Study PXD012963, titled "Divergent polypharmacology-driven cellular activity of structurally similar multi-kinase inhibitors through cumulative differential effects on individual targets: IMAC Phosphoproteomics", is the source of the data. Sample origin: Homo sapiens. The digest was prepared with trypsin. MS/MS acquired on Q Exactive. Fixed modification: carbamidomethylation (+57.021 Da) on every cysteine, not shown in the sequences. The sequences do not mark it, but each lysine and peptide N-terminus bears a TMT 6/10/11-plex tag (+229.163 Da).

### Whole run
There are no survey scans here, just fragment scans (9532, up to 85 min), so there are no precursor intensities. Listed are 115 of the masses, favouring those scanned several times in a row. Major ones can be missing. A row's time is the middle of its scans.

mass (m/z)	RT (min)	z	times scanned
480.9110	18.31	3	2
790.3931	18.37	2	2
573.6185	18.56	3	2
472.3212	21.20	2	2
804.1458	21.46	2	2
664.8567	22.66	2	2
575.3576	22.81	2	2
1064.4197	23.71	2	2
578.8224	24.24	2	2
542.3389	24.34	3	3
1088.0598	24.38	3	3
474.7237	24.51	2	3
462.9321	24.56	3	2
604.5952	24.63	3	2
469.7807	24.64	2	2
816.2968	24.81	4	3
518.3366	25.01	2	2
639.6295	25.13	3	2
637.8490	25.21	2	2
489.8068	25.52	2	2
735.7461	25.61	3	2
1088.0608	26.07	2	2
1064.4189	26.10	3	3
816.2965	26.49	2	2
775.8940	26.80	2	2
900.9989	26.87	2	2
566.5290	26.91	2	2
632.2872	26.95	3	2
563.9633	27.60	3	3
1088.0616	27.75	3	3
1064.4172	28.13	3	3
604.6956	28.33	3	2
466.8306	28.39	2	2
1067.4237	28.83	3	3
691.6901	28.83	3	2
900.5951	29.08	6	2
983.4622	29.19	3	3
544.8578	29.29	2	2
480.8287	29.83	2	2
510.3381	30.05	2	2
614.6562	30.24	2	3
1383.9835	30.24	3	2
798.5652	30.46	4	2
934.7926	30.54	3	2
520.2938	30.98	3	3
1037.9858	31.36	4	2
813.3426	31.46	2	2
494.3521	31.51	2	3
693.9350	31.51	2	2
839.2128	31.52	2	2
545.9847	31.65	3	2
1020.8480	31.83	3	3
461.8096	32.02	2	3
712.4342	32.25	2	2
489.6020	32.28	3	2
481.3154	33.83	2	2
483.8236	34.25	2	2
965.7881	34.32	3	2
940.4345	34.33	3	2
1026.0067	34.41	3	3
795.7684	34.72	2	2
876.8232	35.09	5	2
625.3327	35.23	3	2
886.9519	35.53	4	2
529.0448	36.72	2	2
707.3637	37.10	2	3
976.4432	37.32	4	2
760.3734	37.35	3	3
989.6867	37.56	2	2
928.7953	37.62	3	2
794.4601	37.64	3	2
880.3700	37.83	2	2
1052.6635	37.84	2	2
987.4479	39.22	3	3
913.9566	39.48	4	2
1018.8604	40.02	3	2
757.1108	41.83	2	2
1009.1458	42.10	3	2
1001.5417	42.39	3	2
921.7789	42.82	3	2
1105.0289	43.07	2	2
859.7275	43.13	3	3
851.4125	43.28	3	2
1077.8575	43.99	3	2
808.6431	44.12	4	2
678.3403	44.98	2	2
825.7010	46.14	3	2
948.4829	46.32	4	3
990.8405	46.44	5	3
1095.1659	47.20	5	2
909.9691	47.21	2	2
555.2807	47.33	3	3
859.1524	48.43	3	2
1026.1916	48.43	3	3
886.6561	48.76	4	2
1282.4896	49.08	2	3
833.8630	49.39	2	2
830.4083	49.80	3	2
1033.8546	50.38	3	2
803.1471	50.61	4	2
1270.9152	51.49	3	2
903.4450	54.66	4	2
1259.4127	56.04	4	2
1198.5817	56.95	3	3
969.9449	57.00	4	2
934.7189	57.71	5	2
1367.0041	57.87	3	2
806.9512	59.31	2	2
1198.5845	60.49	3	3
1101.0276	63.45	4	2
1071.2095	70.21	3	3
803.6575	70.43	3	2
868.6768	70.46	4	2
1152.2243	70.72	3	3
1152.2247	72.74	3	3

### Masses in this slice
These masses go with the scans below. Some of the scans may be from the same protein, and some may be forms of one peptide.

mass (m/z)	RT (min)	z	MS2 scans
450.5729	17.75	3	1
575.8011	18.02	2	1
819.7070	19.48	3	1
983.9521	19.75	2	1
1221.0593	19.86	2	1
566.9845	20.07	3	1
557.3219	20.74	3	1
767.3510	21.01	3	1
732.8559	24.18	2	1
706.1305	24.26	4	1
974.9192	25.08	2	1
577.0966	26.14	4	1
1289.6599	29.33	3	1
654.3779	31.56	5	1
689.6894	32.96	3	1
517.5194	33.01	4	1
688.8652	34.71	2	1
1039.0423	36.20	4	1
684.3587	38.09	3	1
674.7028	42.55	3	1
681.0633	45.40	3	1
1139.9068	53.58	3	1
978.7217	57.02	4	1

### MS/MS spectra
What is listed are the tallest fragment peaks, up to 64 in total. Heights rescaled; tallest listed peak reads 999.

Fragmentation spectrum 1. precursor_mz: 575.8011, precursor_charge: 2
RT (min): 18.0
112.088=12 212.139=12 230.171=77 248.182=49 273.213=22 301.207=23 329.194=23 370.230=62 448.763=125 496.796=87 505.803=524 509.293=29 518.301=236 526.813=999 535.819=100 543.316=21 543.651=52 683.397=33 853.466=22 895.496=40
Putative IDs:
  AS[Phospho]PTRGPR, highly likely, 90%
Protein: Inactive phospholipase C-like protein 2 (PLCL2, Q9UPR0)
Peak labels: 112.088 is immonium R-NH3 | 230.171 is tag ion | 273.213 is a1 | 301.207 is b1 | 329.194 is y3 | 370.230 is b2-H3PO4 | 526.813 is precursor-H3PO4++ | 683.397 is y6

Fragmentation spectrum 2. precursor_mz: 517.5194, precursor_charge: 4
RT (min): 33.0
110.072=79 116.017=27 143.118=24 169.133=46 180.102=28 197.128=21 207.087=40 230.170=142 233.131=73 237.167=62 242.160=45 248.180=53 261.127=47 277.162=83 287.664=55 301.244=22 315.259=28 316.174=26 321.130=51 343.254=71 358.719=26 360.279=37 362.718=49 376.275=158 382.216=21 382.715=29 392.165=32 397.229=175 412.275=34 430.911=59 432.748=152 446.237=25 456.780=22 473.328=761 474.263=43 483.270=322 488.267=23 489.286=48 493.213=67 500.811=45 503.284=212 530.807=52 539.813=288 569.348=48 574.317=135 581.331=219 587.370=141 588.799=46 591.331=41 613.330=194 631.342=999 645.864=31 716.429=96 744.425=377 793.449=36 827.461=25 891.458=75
Putative IDs:
  LCAGIM[Oxidation]ITAS[Phospho]HNPK, almost certain, 98%
Protein: Phosphopentomutase (PGM2, Q96G03)
Peak labels: 110.072 is immonium H | 230.170 is tag ion | 233.131 is int IM[Oxidation]-CO | 237.167 is y2++ | 261.127 is int IM[Oxidation] | 315.259 is a1 | 343.254 is b1 | 362.718 is y4++ | 376.275 is y1 | 397.229 is y5-H3PO4++ | 432.748 is y6-H3PO4++ | 473.328 is y2 | 483.270 is y7-H3PO4++ | 503.284 is b2 | 539.813 is y8-H3PO4++ | 574.317 is b3 | 587.370 is y3 | 588.799 is y8++ | 613.330 is b4-H2O | 631.342 is b4 | 716.429 is a5 | 744.425 is b5 | 793.449 is y5-H3PO4 | 827.461 is b6-CH4SO | 891.458 is b6

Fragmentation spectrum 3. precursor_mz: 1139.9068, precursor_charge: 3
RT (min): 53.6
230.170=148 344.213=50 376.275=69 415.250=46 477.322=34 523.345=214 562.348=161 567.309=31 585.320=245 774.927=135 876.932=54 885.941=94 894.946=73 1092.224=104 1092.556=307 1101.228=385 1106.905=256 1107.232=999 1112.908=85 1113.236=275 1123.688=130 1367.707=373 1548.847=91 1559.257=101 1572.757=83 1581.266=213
Putative IDs:
  NATS[Phospho]PQVQRPSFMDYFDKQDFK with an M+1 precursor, highly likely, 90%
Protein: Serine/threonine-protein kinase 3 (STK3, Q13188)
Peak labels: 230.170 is tag ion | 344.213 is b1 | 376.275 is y1 | 415.250 is b2 | 523.345 is y2 | 562.348 is y5++ | 585.320 is b4-H3PO4 | 774.927 is y8++ | 885.941 is b14-H3PO4++ | 1106.905 is precursor-H3PO4+++ | 1107.232 is precursor-H3PO4+++ M+1 | 1123.688 is y5 | 1367.707 is y18++ | 1548.847 is y8

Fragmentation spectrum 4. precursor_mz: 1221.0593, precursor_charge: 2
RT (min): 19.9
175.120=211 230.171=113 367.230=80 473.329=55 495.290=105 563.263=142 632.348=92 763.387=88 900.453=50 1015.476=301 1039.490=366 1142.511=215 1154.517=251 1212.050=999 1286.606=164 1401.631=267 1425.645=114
Putative IDs:
  HQHMHDRDDLYAEQMER with an M+1 precursor, almost certain, 99%
Protein: FACT complex subunit SPT16 (SUPT16H, Q9Y5B9)
Peak labels: 175.120 is y1 | 230.171 is tag ion | 367.230 is b1 | 495.290 is b2 | 563.263 is y4 | 632.348 is b3 | 763.387 is b4 | 900.453 is b5 | 1015.476 is b6 | 1039.490 is y8 | 1154.517 is y9 | 1212.050 is precursor-NH3++ | 1286.606 is b8 | 1401.631 is b9 | 1425.645 is y11

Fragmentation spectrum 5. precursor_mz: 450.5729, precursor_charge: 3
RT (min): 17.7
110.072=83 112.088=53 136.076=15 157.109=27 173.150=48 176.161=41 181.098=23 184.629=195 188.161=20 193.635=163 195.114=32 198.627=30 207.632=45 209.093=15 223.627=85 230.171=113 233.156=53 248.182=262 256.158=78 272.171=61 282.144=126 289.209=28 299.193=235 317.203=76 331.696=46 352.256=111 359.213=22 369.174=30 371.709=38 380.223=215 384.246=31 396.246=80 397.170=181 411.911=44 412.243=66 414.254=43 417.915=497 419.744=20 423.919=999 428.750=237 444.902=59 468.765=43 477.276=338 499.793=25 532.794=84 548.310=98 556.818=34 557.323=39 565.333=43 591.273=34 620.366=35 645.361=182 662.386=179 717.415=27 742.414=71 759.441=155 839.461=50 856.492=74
Putative IDs:
  S[Phospho]PPPPHRPR, almost certain, 99%
Protein: Embryonal Fyn-associated substrate (EFS, O43281)
Peak labels: 110.072 is immonium H | 112.088 is immonium R-NH3 | 157.109 is y1-H2O | 195.114 is int PP | 230.171 is tag ion | 272.171 is y2 | 331.696 is y5++ | 369.174 is a1 | 371.709 is y6-NH3++ | 380.223 is y6++ | 396.246 is b2-H3PO4 | 397.170 is b1 | 417.915 is precursor-H3PO4+++ | 428.750 is y7++ | 444.902 is precursor-NH3+++ | 468.765 is y8-NH3++ | 477.276 is y8++ | 548.310 is y4-NH3 | 565.333 is y4 | 591.273 is b3 | 645.361 is y5-NH3 | 662.386 is y5 | 742.414 is y6-NH3 | 759.441 is y6 | 839.461 is y7-NH3 | 856.492 is y7

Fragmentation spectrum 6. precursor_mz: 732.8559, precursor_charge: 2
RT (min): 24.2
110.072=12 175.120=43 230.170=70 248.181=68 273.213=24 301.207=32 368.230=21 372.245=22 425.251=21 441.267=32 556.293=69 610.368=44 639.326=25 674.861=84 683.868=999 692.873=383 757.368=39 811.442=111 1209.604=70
Putative IDs:
  AAS[Phospho]DSNPAGPLR, almost certain, 99%
Protein: Methyltransferase-like protein 22 (METTL22, Q9BUU2)
Peak labels: 175.120 is y1 | 230.170 is tag ion | 273.213 is a1 | 301.207 is b1 | 368.230 is y3-NH3 | 372.245 is b2 | 425.251 is y4-NH3 | 441.267 is b3-H3PO4 | 556.293 is b4-H3PO4 | 610.368 is y6 | 683.868 is precursor-H3PO4++ | 757.368 is b6-H3PO4 | 811.442 is y8

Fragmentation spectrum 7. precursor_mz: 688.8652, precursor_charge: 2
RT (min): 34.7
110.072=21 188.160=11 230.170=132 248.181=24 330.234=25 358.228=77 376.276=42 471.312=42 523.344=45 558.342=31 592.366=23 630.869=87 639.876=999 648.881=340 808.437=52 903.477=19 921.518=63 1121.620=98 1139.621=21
Putative IDs:
  QLSES[Phospho]FK, almost certain, 98%
Protein: FACT complex subunit SSRP1 (SSRP1, Q08945)
Peak labels: 230.170 is tag ion | 330.234 is a1 | 358.228 is b1 | 376.276 is y1 | 471.312 is b2 | 523.344 is y2 | 558.342 is b3 | 592.366 is y3-H3PO4 | 639.876 is precursor-H3PO4++ | 808.437 is y5-H3PO4 | 903.477 is b6-H3PO4 | 921.518 is y6-H3PO4

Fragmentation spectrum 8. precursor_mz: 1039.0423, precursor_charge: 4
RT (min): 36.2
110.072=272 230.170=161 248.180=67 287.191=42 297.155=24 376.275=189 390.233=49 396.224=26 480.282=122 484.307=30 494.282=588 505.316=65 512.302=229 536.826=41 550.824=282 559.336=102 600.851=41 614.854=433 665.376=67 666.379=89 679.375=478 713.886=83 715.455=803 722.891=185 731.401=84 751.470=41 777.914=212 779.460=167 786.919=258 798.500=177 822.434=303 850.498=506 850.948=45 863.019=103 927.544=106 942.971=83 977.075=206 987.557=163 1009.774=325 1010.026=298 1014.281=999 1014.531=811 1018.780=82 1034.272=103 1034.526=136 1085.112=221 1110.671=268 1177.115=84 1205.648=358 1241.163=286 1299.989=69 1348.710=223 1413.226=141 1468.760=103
Putative IDs:
  GPGAPGLAHLQESQAGS[Phospho]DTDVEEGKAPQAVPLEK with an M+2 precursor, highly likely, 95%
Protein: Mediator of DNA damage checkpoint protein 1 (MDC1, Q14676)
Peak labels: 110.072 is immonium H | 230.170 is tag ion | 287.191 is b1 | 297.155 is int APQ | 376.275 is y1 | 396.224 is int PQAV | 484.307 is a4 | 494.282 is b9++ | 505.316 is y2 | 512.302 is b4 | 550.824 is b10++ | 614.854 is b11++ | 666.379 is b6 | 679.375 is b12++ | 713.886 is b13-H2O++ | 715.455 is y4 | 722.891 is b13++ | 751.470 is a7 | 777.914 is b14-H2O++ | 779.460 is b7 | 786.919 is b14++ | 798.500 is y11++ | 822.434 is b15++ | 850.498 is b8 | 850.948 is b16++ | 863.019 is y12++ | 927.544 is y13++ | 942.971 is b18-H3PO4++ | 977.075 is y14++ | 987.557 is b9 | 1034.272 is precursor-NH3++++ | 1034.526 is precursor-NH3++++ M+1 | 1085.112 is y16++ | 1110.671 is y8 | 1205.648 is y19-H3PO4++ | 1241.163 is y20-H3PO4++ | 1348.710 is y22-H3PO4++ | 1413.226 is y23-H3PO4++

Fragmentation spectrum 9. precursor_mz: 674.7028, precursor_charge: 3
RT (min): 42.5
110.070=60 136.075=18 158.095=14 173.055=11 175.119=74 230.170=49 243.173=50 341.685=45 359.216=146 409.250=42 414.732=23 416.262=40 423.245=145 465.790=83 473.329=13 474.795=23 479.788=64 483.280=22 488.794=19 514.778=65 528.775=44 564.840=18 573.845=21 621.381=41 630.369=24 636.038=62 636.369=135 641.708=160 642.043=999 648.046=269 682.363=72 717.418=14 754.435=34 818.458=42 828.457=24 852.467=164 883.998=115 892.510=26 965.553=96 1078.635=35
Putative IDs:
  VRYS[Phospho]QLLGLHEQLR with an M+1 precursor, highly likely, 95%
Protein: Sorting nexin-17 (SNX17, Q15036)
Peak labels: 110.070 is immonium H | 136.075 is immonium Y | 158.095 is y1-NH3 | 175.119 is y1 | 230.170 is tag ion | 243.173 is b2++ | 341.685 is y5++ | 359.216 is b4-H3PO4++ | 416.262 is y3 | 423.245 is b5-H3PO4++ | 479.788 is b6-H3PO4++ | 483.280 is y8++ | 528.775 is b6++ | 564.840 is b8-H3PO4++ | 621.381 is b9-H3PO4++ | 641.708 is precursor-H3PO4+++ | 642.043 is precursor-H3PO4+++ M+1 | 682.363 is y5 | 717.418 is b4-H3PO4 | 754.435 is b11-H3PO4++ | 818.458 is b12-H3PO4++ | 852.467 is y7 | 965.553 is y8 | 1078.635 is y9

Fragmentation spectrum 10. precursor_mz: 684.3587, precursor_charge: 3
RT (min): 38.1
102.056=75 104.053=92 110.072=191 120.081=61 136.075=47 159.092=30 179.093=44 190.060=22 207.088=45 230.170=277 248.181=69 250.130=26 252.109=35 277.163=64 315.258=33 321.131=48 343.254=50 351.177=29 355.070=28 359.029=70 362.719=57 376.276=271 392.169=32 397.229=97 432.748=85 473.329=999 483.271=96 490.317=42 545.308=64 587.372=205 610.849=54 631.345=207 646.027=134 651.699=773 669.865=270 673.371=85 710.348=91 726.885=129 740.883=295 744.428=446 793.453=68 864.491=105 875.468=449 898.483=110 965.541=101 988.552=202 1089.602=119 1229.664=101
Relative to scan 2, the neutral mass is about 15.99 Da lighter. Recurring here: that scan's b1, b4, b5, y1, y2, y3 and y4++. Moved by the same mass: scan 2's b6 to 875.468.
Putative IDs:
  LCAGIMITAS[Phospho]HNPK, almost certain, 99%
Protein: Phosphopentomutase (PGM2, Q96G03)
Peak labels: 104.053 is immonium M | 110.072 is immonium H | 230.170 is tag ion | 252.109 is int HN | 315.258 is a1 | 343.254 is b1 | 362.719 is y4++ | 376.276 is y1 | 397.229 is y5-H3PO4++ | 432.748 is y6-H3PO4++ | 473.329 is y2 | 483.271 is y7-H3PO4++ | 587.372 is y3 | 631.345 is b4 | 651.699 is precursor-H3PO4+++ | 740.883 is b12-H3PO4++ | 744.428 is b5 | 793.453 is y5-H3PO4 | 864.491 is y6-H3PO4 | 875.468 is b6 | 965.541 is y7-H3PO4 | 988.552 is b7 | 1089.602 is b8 | 1229.664 is b10-H3PO4

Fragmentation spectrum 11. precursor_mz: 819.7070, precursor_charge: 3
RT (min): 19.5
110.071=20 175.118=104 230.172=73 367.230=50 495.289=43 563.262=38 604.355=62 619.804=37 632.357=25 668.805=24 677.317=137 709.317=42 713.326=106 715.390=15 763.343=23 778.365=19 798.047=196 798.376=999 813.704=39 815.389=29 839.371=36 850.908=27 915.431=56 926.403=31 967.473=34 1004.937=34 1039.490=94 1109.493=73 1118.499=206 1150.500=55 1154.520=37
Putative IDs:
  HQHM[Oxidation]HDRDDLYAEQMER with an M+1 precursor, almost certain, 99%
Protein: FACT complex subunit SPT16 (SUPT16H, Q9Y5B9)
Peak labels: 110.071 is immonium H | 175.118 is y1 | 230.172 is tag ion | 367.230 is b1 | 495.289 is b2 | 563.262 is y4 | 604.355 is a3 | 709.317 is b9++ | 713.326 is y11++ | 715.390 is b4-CH4SO | 763.343 is y6 | 798.047 is precursor-CH4SO+++ | 798.376 is precursor-CH4SO+++ M+1 | 813.704 is precursor-NH3+++ | 839.371 is y13++ | 926.403 is y7 | 967.473 is b6-CH4SO | 1039.490 is y8 | 1154.520 is y9

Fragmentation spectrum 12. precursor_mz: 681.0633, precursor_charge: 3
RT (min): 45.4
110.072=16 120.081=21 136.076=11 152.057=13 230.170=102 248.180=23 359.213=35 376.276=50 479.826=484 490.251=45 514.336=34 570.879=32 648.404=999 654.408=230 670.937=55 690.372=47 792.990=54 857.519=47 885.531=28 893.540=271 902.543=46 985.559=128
Putative IDs:
  EMISLLS[Phospho]PQKK, almost certain, 99%
Protein: Afadin- and alpha-actinin-binding protein (SSX2IP, Q9Y2D8)
Peak labels: 230.170 is tag ion | 359.213 is b1 | 376.276 is y1 | 479.826 is y4++ | 490.251 is b2 | 514.336 is y5-H3PO4++ | 570.879 is y6-H3PO4++ | 648.404 is precursor-H3PO4+++ | 670.937 is y8-H3PO4++ | 690.372 is b4 | 985.559 is b7-H3PO4

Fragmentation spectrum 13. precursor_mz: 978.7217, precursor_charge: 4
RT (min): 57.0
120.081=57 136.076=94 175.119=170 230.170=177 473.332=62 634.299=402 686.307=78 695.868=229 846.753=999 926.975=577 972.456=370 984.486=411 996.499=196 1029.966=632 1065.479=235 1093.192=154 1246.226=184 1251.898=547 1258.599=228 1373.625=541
Putative IDs:
  NGYGFVEFDDLRDADDAVYELNGKDLCGER with an M+1 precursor, highly likely, 90%
Protein: Serine/arginine-rich splicing factor 4 (SRSF4, Q08170)
Peak labels: 120.081 is immonium F | 136.076 is immonium Y | 175.119 is y1 | 230.170 is tag ion | 634.299 is y5 | 695.868 is y10++ | 846.753 is y20+++ | 926.975 is y14++ | 972.456 is b15++ | 984.486 is y15++ | 996.499 is b7 | 1029.966 is b16++ | 1065.479 is b17++ | 1093.192 is b25+++ | 1258.599 is b9 | 1373.625 is b10

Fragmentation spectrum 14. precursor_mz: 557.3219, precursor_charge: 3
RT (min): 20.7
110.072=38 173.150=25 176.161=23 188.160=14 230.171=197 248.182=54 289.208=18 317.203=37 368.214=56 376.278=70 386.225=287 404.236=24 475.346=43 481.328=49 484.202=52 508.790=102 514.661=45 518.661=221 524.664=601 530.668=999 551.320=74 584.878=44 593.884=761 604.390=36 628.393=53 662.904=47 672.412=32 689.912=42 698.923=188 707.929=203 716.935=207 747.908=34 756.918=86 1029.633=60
Putative IDs:
  SS[Phospho]PQKEVK, almost certain, 99%
Protein: Ubiquitin carboxyl-terminal hydrolase 14 (USP14, P54578)
Peak labels: 230.171 is tag ion | 289.208 is a1 | 317.203 is b1 | 376.278 is y1 | 386.225 is b2-H3PO4 | 475.346 is y2 | 481.328 is y4++ | 484.202 is b2 | 524.664 is precursor-H3PO4+++ | 551.320 is precursor-H2O+++ | 584.878 is y6-H2O++ | 593.884 is y6++ | 604.390 is y3 | 628.393 is y7-H3PO4++

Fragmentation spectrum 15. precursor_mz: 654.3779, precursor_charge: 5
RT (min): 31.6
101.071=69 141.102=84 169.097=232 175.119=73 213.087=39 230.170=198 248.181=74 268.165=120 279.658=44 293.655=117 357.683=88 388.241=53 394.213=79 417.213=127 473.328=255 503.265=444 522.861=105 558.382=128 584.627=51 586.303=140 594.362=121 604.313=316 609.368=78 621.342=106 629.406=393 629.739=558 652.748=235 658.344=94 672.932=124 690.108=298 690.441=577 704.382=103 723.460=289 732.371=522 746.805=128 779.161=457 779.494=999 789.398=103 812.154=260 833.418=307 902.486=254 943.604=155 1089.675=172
Putative IDs:
  GTDTQTPAVLS[Phospho]PSKTQATLKPK with an M+2 precursor, highly likely, 90%
Protein: 28S rRNA (cytosine(4447)-C(5))-methyltransferase (NOP2, P46087)
Peak labels: 101.071 is immonium Q | 230.170 is tag ion | 268.165 is int PAV | 388.241 is b2 | 473.328 is y2 | 503.265 is b3 | 522.861 is y5++ | 558.382 is y6++ | 586.303 is b4-H2O | 604.313 is b4 | 629.406 is y11+++ | 629.739 is y11+++ M+1 | 672.932 is y8++ | 732.371 is b5 | 833.418 is b6 | 943.604 is y11++

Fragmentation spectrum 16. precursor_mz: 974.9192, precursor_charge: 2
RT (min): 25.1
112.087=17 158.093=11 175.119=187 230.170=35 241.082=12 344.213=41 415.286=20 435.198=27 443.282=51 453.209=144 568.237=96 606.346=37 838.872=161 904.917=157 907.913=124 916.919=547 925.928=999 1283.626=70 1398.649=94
Putative IDs:
  NVYS[Phospho]SSRYDDYDR, about even, 45%
  NVYSS[Phospho]SRYDDYDR, less likely, 30%
  NVYSSS[Phospho]RYDDYDR, less likely, 25%
Protein: Serine/arginine-rich splicing factor 10 (SRSF10, O75494)
Peak labels for the leading candidate: 112.087 is immonium R-NH3 | 158.093 is y1-NH3 | 175.119 is y1 | 230.170 is tag ion | 344.213 is b1 | 415.286 is a2 | 435.198 is y3-H2O | 443.282 is b2 | 453.209 is y3 | 568.237 is y4 | 606.346 is b3 | 838.872 is b12-H3PO4++ | 925.928 is precursor-H3PO4++ | 1283.626 is b9-H3PO4 | 1398.649 is b10-H3PO4

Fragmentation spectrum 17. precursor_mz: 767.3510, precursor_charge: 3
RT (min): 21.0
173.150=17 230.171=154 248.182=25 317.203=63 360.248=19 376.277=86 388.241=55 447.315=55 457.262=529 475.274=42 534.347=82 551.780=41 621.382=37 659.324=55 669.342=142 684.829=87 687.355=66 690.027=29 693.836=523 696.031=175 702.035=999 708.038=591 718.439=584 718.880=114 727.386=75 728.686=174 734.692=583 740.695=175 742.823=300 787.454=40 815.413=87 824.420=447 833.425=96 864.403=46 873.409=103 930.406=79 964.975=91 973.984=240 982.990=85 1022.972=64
Putative IDs:
  SAS[Phospho]PDYNRTNS[Phospho]PSSAK, highly likely, 95%
Protein: E3 ubiquitin-protein ligase TRIP12 (TRIP12, Q14669)
Peak labels: 230.171 is tag ion | 317.203 is b1 | 360.248 is a2 | 376.277 is y1 | 388.241 is b2 | 447.315 is y2 | 457.262 is b3-H3PO4 | 534.347 is y3 | 551.780 is b8-H3PO4++ | 621.382 is y4 | 659.324 is b10-H3PO4++ | 669.342 is b5-H3PO4 | 718.439 is y5 | 734.692 is precursor-H3PO4+++ | 742.823 is b11-H3PO4++ | 787.454 is y6-H3PO4 | 824.420 is y13-H3PO4++ | 864.403 is y13-H2O++ | 873.409 is y13++

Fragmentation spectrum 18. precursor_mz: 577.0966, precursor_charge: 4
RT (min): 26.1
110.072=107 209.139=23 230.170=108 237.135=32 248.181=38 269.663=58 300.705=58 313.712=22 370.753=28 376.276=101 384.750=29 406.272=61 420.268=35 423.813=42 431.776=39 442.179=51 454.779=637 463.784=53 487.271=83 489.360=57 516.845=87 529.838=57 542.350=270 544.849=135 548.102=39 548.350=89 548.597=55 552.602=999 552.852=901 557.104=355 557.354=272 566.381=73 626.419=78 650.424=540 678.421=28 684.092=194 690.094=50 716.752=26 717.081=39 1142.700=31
Putative IDs:
  LTRPAAS[Phospho]PAVGEKLK, almost certain, 99%
Protein: CLK4-associating serine/arginine rich protein (CLASRP, Q8N2M8)
Peak labels: 230.170 is tag ion | 300.705 is b3++ | 376.276 is y1 | 384.750 is b5++ | 420.268 is b6++ | 423.813 is y3++ | 454.779 is b7-H3PO4++ | 489.360 is y2 | 516.845 is y5++ | 552.602 is precursor-H3PO4++++ | 552.852 is precursor-H3PO4++++ M+1 | 566.381 is y6++ | 650.424 is y8++

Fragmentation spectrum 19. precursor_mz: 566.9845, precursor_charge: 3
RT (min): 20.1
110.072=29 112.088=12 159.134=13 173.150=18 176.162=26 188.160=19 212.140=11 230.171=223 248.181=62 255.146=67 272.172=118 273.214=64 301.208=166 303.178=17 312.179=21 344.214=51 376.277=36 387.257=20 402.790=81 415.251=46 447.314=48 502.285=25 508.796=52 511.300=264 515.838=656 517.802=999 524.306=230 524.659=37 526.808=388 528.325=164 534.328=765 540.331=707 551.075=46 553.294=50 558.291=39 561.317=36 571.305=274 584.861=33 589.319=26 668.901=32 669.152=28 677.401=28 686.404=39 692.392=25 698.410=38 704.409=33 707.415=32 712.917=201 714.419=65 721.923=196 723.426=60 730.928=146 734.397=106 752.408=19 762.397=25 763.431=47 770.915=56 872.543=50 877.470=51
Putative IDs:
  NASS[Phospho]PEKAK, almost certain, 98%
Protein: Targeting protein for Xklp2 (TPX2, Q9ULW0)
Peak labels: 230.171 is tag ion | 344.214 is b1 | 376.277 is y1 | 387.257 is a2 | 402.790 is y3++ | 415.251 is b2 | 447.314 is y2 | 502.285 is b3 | 515.838 is y5++ | 534.328 is precursor-H3PO4+++ | 571.305 is b4-H3PO4

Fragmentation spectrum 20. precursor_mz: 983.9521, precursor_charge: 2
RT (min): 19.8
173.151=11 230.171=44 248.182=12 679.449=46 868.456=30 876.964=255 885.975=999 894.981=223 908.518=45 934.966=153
Putative IDs:
  S[Phospho]RSHS[Phospho]DNDRFK, less likely, 20%
  SRS[Phospho]HS[Phospho]DNDRFK, less likely, 20%
  S[Phospho]RS[Phospho]HSDNDRFK, less likely, 20%
Protein: Serine/arginine-rich splicing factor 10 (SRSF10, O75494), if the peptide is right
Peak labels for the leading candidate: 230.171 is tag ion | 679.449 is y3 | 908.518 is y5 | 934.966 is precursor-H3PO4++

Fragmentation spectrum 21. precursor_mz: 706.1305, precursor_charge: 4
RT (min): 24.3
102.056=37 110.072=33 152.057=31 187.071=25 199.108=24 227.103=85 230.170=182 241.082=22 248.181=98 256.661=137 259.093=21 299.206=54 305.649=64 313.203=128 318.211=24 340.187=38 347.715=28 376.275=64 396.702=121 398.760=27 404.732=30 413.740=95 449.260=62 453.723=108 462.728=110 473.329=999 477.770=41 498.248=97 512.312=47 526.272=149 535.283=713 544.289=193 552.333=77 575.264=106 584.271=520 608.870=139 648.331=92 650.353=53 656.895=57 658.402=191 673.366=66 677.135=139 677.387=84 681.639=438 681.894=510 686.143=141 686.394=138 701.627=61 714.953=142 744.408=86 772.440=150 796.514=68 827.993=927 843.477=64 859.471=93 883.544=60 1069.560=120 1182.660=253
Putative IDs:
  RGS[Phospho]LSNAGDPEIVKSPSDPK, almost certain, 99%
Protein: Nardilysin (NRDC, O43847)
Peak labels: 102.056 is immonium E | 199.108 is int PE-CO | 227.103 is int PE | 230.170 is tag ion | 256.661 is b3-H3PO4++ | 305.649 is b3++ | 313.203 is b4-H3PO4++ | 340.187 is int PEI | 376.275 is y1 | 396.702 is b5-H2O++ | 413.740 is b6-H3PO4++ | 449.260 is b7-H3PO4++ | 453.723 is b6-H2O++ | 462.728 is b6++ | 473.329 is y2 | 477.770 is b8-H3PO4++ | 498.248 is b7++ | 512.312 is b3-H3PO4 | 535.283 is b9-H3PO4++ | 552.333 is y11+++ | 575.264 is b9-H2O++ | 584.271 is b9++ | 608.870 is y7++ | 648.331 is b11-H3PO4++ | 658.402 is y8++ | 681.639 is precursor-H3PO4++++ | 681.894 is precursor-H3PO4++++ M+1 | 701.627 is precursor-H2O++++ | 772.440 is y5 | 796.514 is int PEIVK | 827.993 is y11++ | 859.471 is y6 | 883.544 is int PEIVKS | 1069.560 is b9-H3PO4

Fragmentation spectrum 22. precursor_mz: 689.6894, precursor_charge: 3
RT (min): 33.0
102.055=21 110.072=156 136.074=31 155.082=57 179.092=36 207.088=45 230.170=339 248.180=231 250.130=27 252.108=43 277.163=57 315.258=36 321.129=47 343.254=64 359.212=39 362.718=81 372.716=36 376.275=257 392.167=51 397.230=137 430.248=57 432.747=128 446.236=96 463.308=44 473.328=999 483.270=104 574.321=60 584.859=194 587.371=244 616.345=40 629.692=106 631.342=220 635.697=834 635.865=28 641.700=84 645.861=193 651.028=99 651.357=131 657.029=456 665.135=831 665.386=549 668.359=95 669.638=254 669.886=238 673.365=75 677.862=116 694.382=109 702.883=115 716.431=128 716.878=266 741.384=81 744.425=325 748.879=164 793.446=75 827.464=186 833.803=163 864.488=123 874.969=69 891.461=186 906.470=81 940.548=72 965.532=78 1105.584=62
Same neutral mass as scan 2, in a different charge state and at about the same time. Recurring here: scan 2's b3, b4, b5, b6, y1, y2, y3 and y4++.
Putative IDs:
  LCAGIM[Oxidation]ITAS[Phospho]HNPK, almost certain, 99%
Protein: Phosphopentomutase (PGM2, Q96G03)
Peak labels: 110.072 is immonium H | 230.170 is tag ion | 252.108 is int HN | 315.258 is a1 | 343.254 is b1 | 362.718 is y4++ | 376.275 is y1 | 397.230 is y5-H3PO4++ | 432.747 is y6-H3PO4++ | 473.328 is y2 | 483.270 is y7-H3PO4++ | 574.321 is b3 | 587.371 is y3 | 631.342 is b4 | 657.029 is precursor-H3PO4+++ | 668.359 is precursor-CH4SO+++ | 716.431 is a5 | 744.425 is b5 | 748.879 is b12-H3PO4++ | 793.446 is y5-H3PO4 | 827.464 is b6-CH4SO | 864.488 is y6-H3PO4 | 891.461 is b6 | 940.548 is b7-CH4SO | 965.532 is y7-H3PO4 | 1105.584 is b8

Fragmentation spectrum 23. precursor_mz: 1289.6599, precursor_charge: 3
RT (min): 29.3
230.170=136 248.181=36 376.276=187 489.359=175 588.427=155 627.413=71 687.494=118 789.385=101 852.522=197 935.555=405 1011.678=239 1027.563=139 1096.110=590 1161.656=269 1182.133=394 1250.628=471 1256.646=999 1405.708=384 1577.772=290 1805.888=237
Putative IDs:
  RIQPQPPDEDGDHS[Phospho]DKEDEQPQVVVLK with an M+1 precursor, almost certain, 99%
Protein: Uncharacterized protein KIAA1143 (KIAA1143, Q96AT1)
Peak labels: 230.170 is tag ion | 376.276 is y1 | 489.359 is y2 | 588.427 is y3 | 627.413 is b3 | 687.494 is y4 | 789.385 is b12++ | 852.522 is b5 | 935.555 is y12++ | 1011.678 is y7 | 1096.110 is y15-H3PO4++ | 1161.656 is b8 | 1182.133 is y17-H3PO4++ | 1577.772 is b12

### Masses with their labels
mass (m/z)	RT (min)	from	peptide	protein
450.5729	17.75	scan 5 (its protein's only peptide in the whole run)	S[Phospho]PPPPHRPR	EFS (rests on one peptide)
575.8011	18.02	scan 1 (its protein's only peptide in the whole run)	AS[Phospho]PTRGPR	PLCL2 (rests on one peptide)
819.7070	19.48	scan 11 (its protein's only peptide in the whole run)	HQHM[Oxidation]HDRDDLYAEQMER with an M+1 precursor	SUPT16H (rests on one peptide)
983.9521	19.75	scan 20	S[Phospho]RSHS[Phospho]DNDRFK (only a guess)	SRSF10, if the peptide is right
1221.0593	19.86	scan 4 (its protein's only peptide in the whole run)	HQHMHDRDDLYAEQMER with an M+1 precursor	SUPT16H (rests on one peptide)
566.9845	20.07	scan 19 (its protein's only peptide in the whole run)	NASS[Phospho]PEKAK	TPX2 (rests on one peptide)
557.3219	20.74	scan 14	SS[Phospho]PQKEVK	USP14
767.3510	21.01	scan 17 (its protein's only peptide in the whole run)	SAS[Phospho]PDYNRTNS[Phospho]PSSAK	TRIP12 (rests on one peptide)
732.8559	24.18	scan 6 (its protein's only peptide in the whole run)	AAS[Phospho]DSNPAGPLR	METTL22 (rests on one peptide)
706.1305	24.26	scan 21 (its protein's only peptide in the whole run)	RGS[Phospho]LSNAGDPEIVKSPSDPK	NRDC (rests on one peptide)
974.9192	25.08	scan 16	NVYS[Phospho]SSRYDDYDR (site uncertain)	SRSF10
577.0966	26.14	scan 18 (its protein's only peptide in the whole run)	LTRPAAS[Phospho]PAVGEKLK	CLASRP (rests on one peptide)
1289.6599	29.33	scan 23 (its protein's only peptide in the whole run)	RIQPQPPDEDGDHS[Phospho]DKEDEQPQVVVLK with an M+1 precursor	KIAA1143 (rests on one peptide)
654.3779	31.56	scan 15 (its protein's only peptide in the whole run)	GTDTQTPAVLS[Phospho]PSKTQATLKPK with an M+2 precursor	NOP2 (rests on one peptide)
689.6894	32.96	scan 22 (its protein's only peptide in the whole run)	LCAGIM[Oxidation]ITAS[Phospho]HNPK	PGM2 (rests on one peptide)
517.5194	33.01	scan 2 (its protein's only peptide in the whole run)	LCAGIM[Oxidation]ITAS[Phospho]HNPK	PGM2 (rests on one peptide)
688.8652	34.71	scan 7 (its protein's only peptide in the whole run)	QLSES[Phospho]FK	SSRP1 (rests on one peptide)
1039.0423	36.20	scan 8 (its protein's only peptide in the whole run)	GPGAPGLAHLQESQAGS[Phospho]DTDVEEGKAPQAVPLEK with an M+2 precursor	MDC1 (rests on one peptide)
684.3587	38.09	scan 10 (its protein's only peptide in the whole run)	LCAGIMITAS[Phospho]HNPK	PGM2 (rests on one peptide)
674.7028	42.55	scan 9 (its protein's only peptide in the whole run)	VRYS[Phospho]QLLGLHEQLR with an M+1 precursor	SNX17 (rests on one peptide)
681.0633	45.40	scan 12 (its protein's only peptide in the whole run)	EMISLLS[Phospho]PQKK	SSX2IP (rests on one peptide)
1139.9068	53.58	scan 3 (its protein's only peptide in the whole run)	NATS[Phospho]PQVQRPSFMDYFDKQDFK with an M+1 precursor	STK3 (rests on one peptide)
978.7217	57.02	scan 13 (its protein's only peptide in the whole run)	NGYGFVEFDDLRDADDAVYELNGKDLCGER with an M+1 precursor	SRSF4 (rests on one peptide)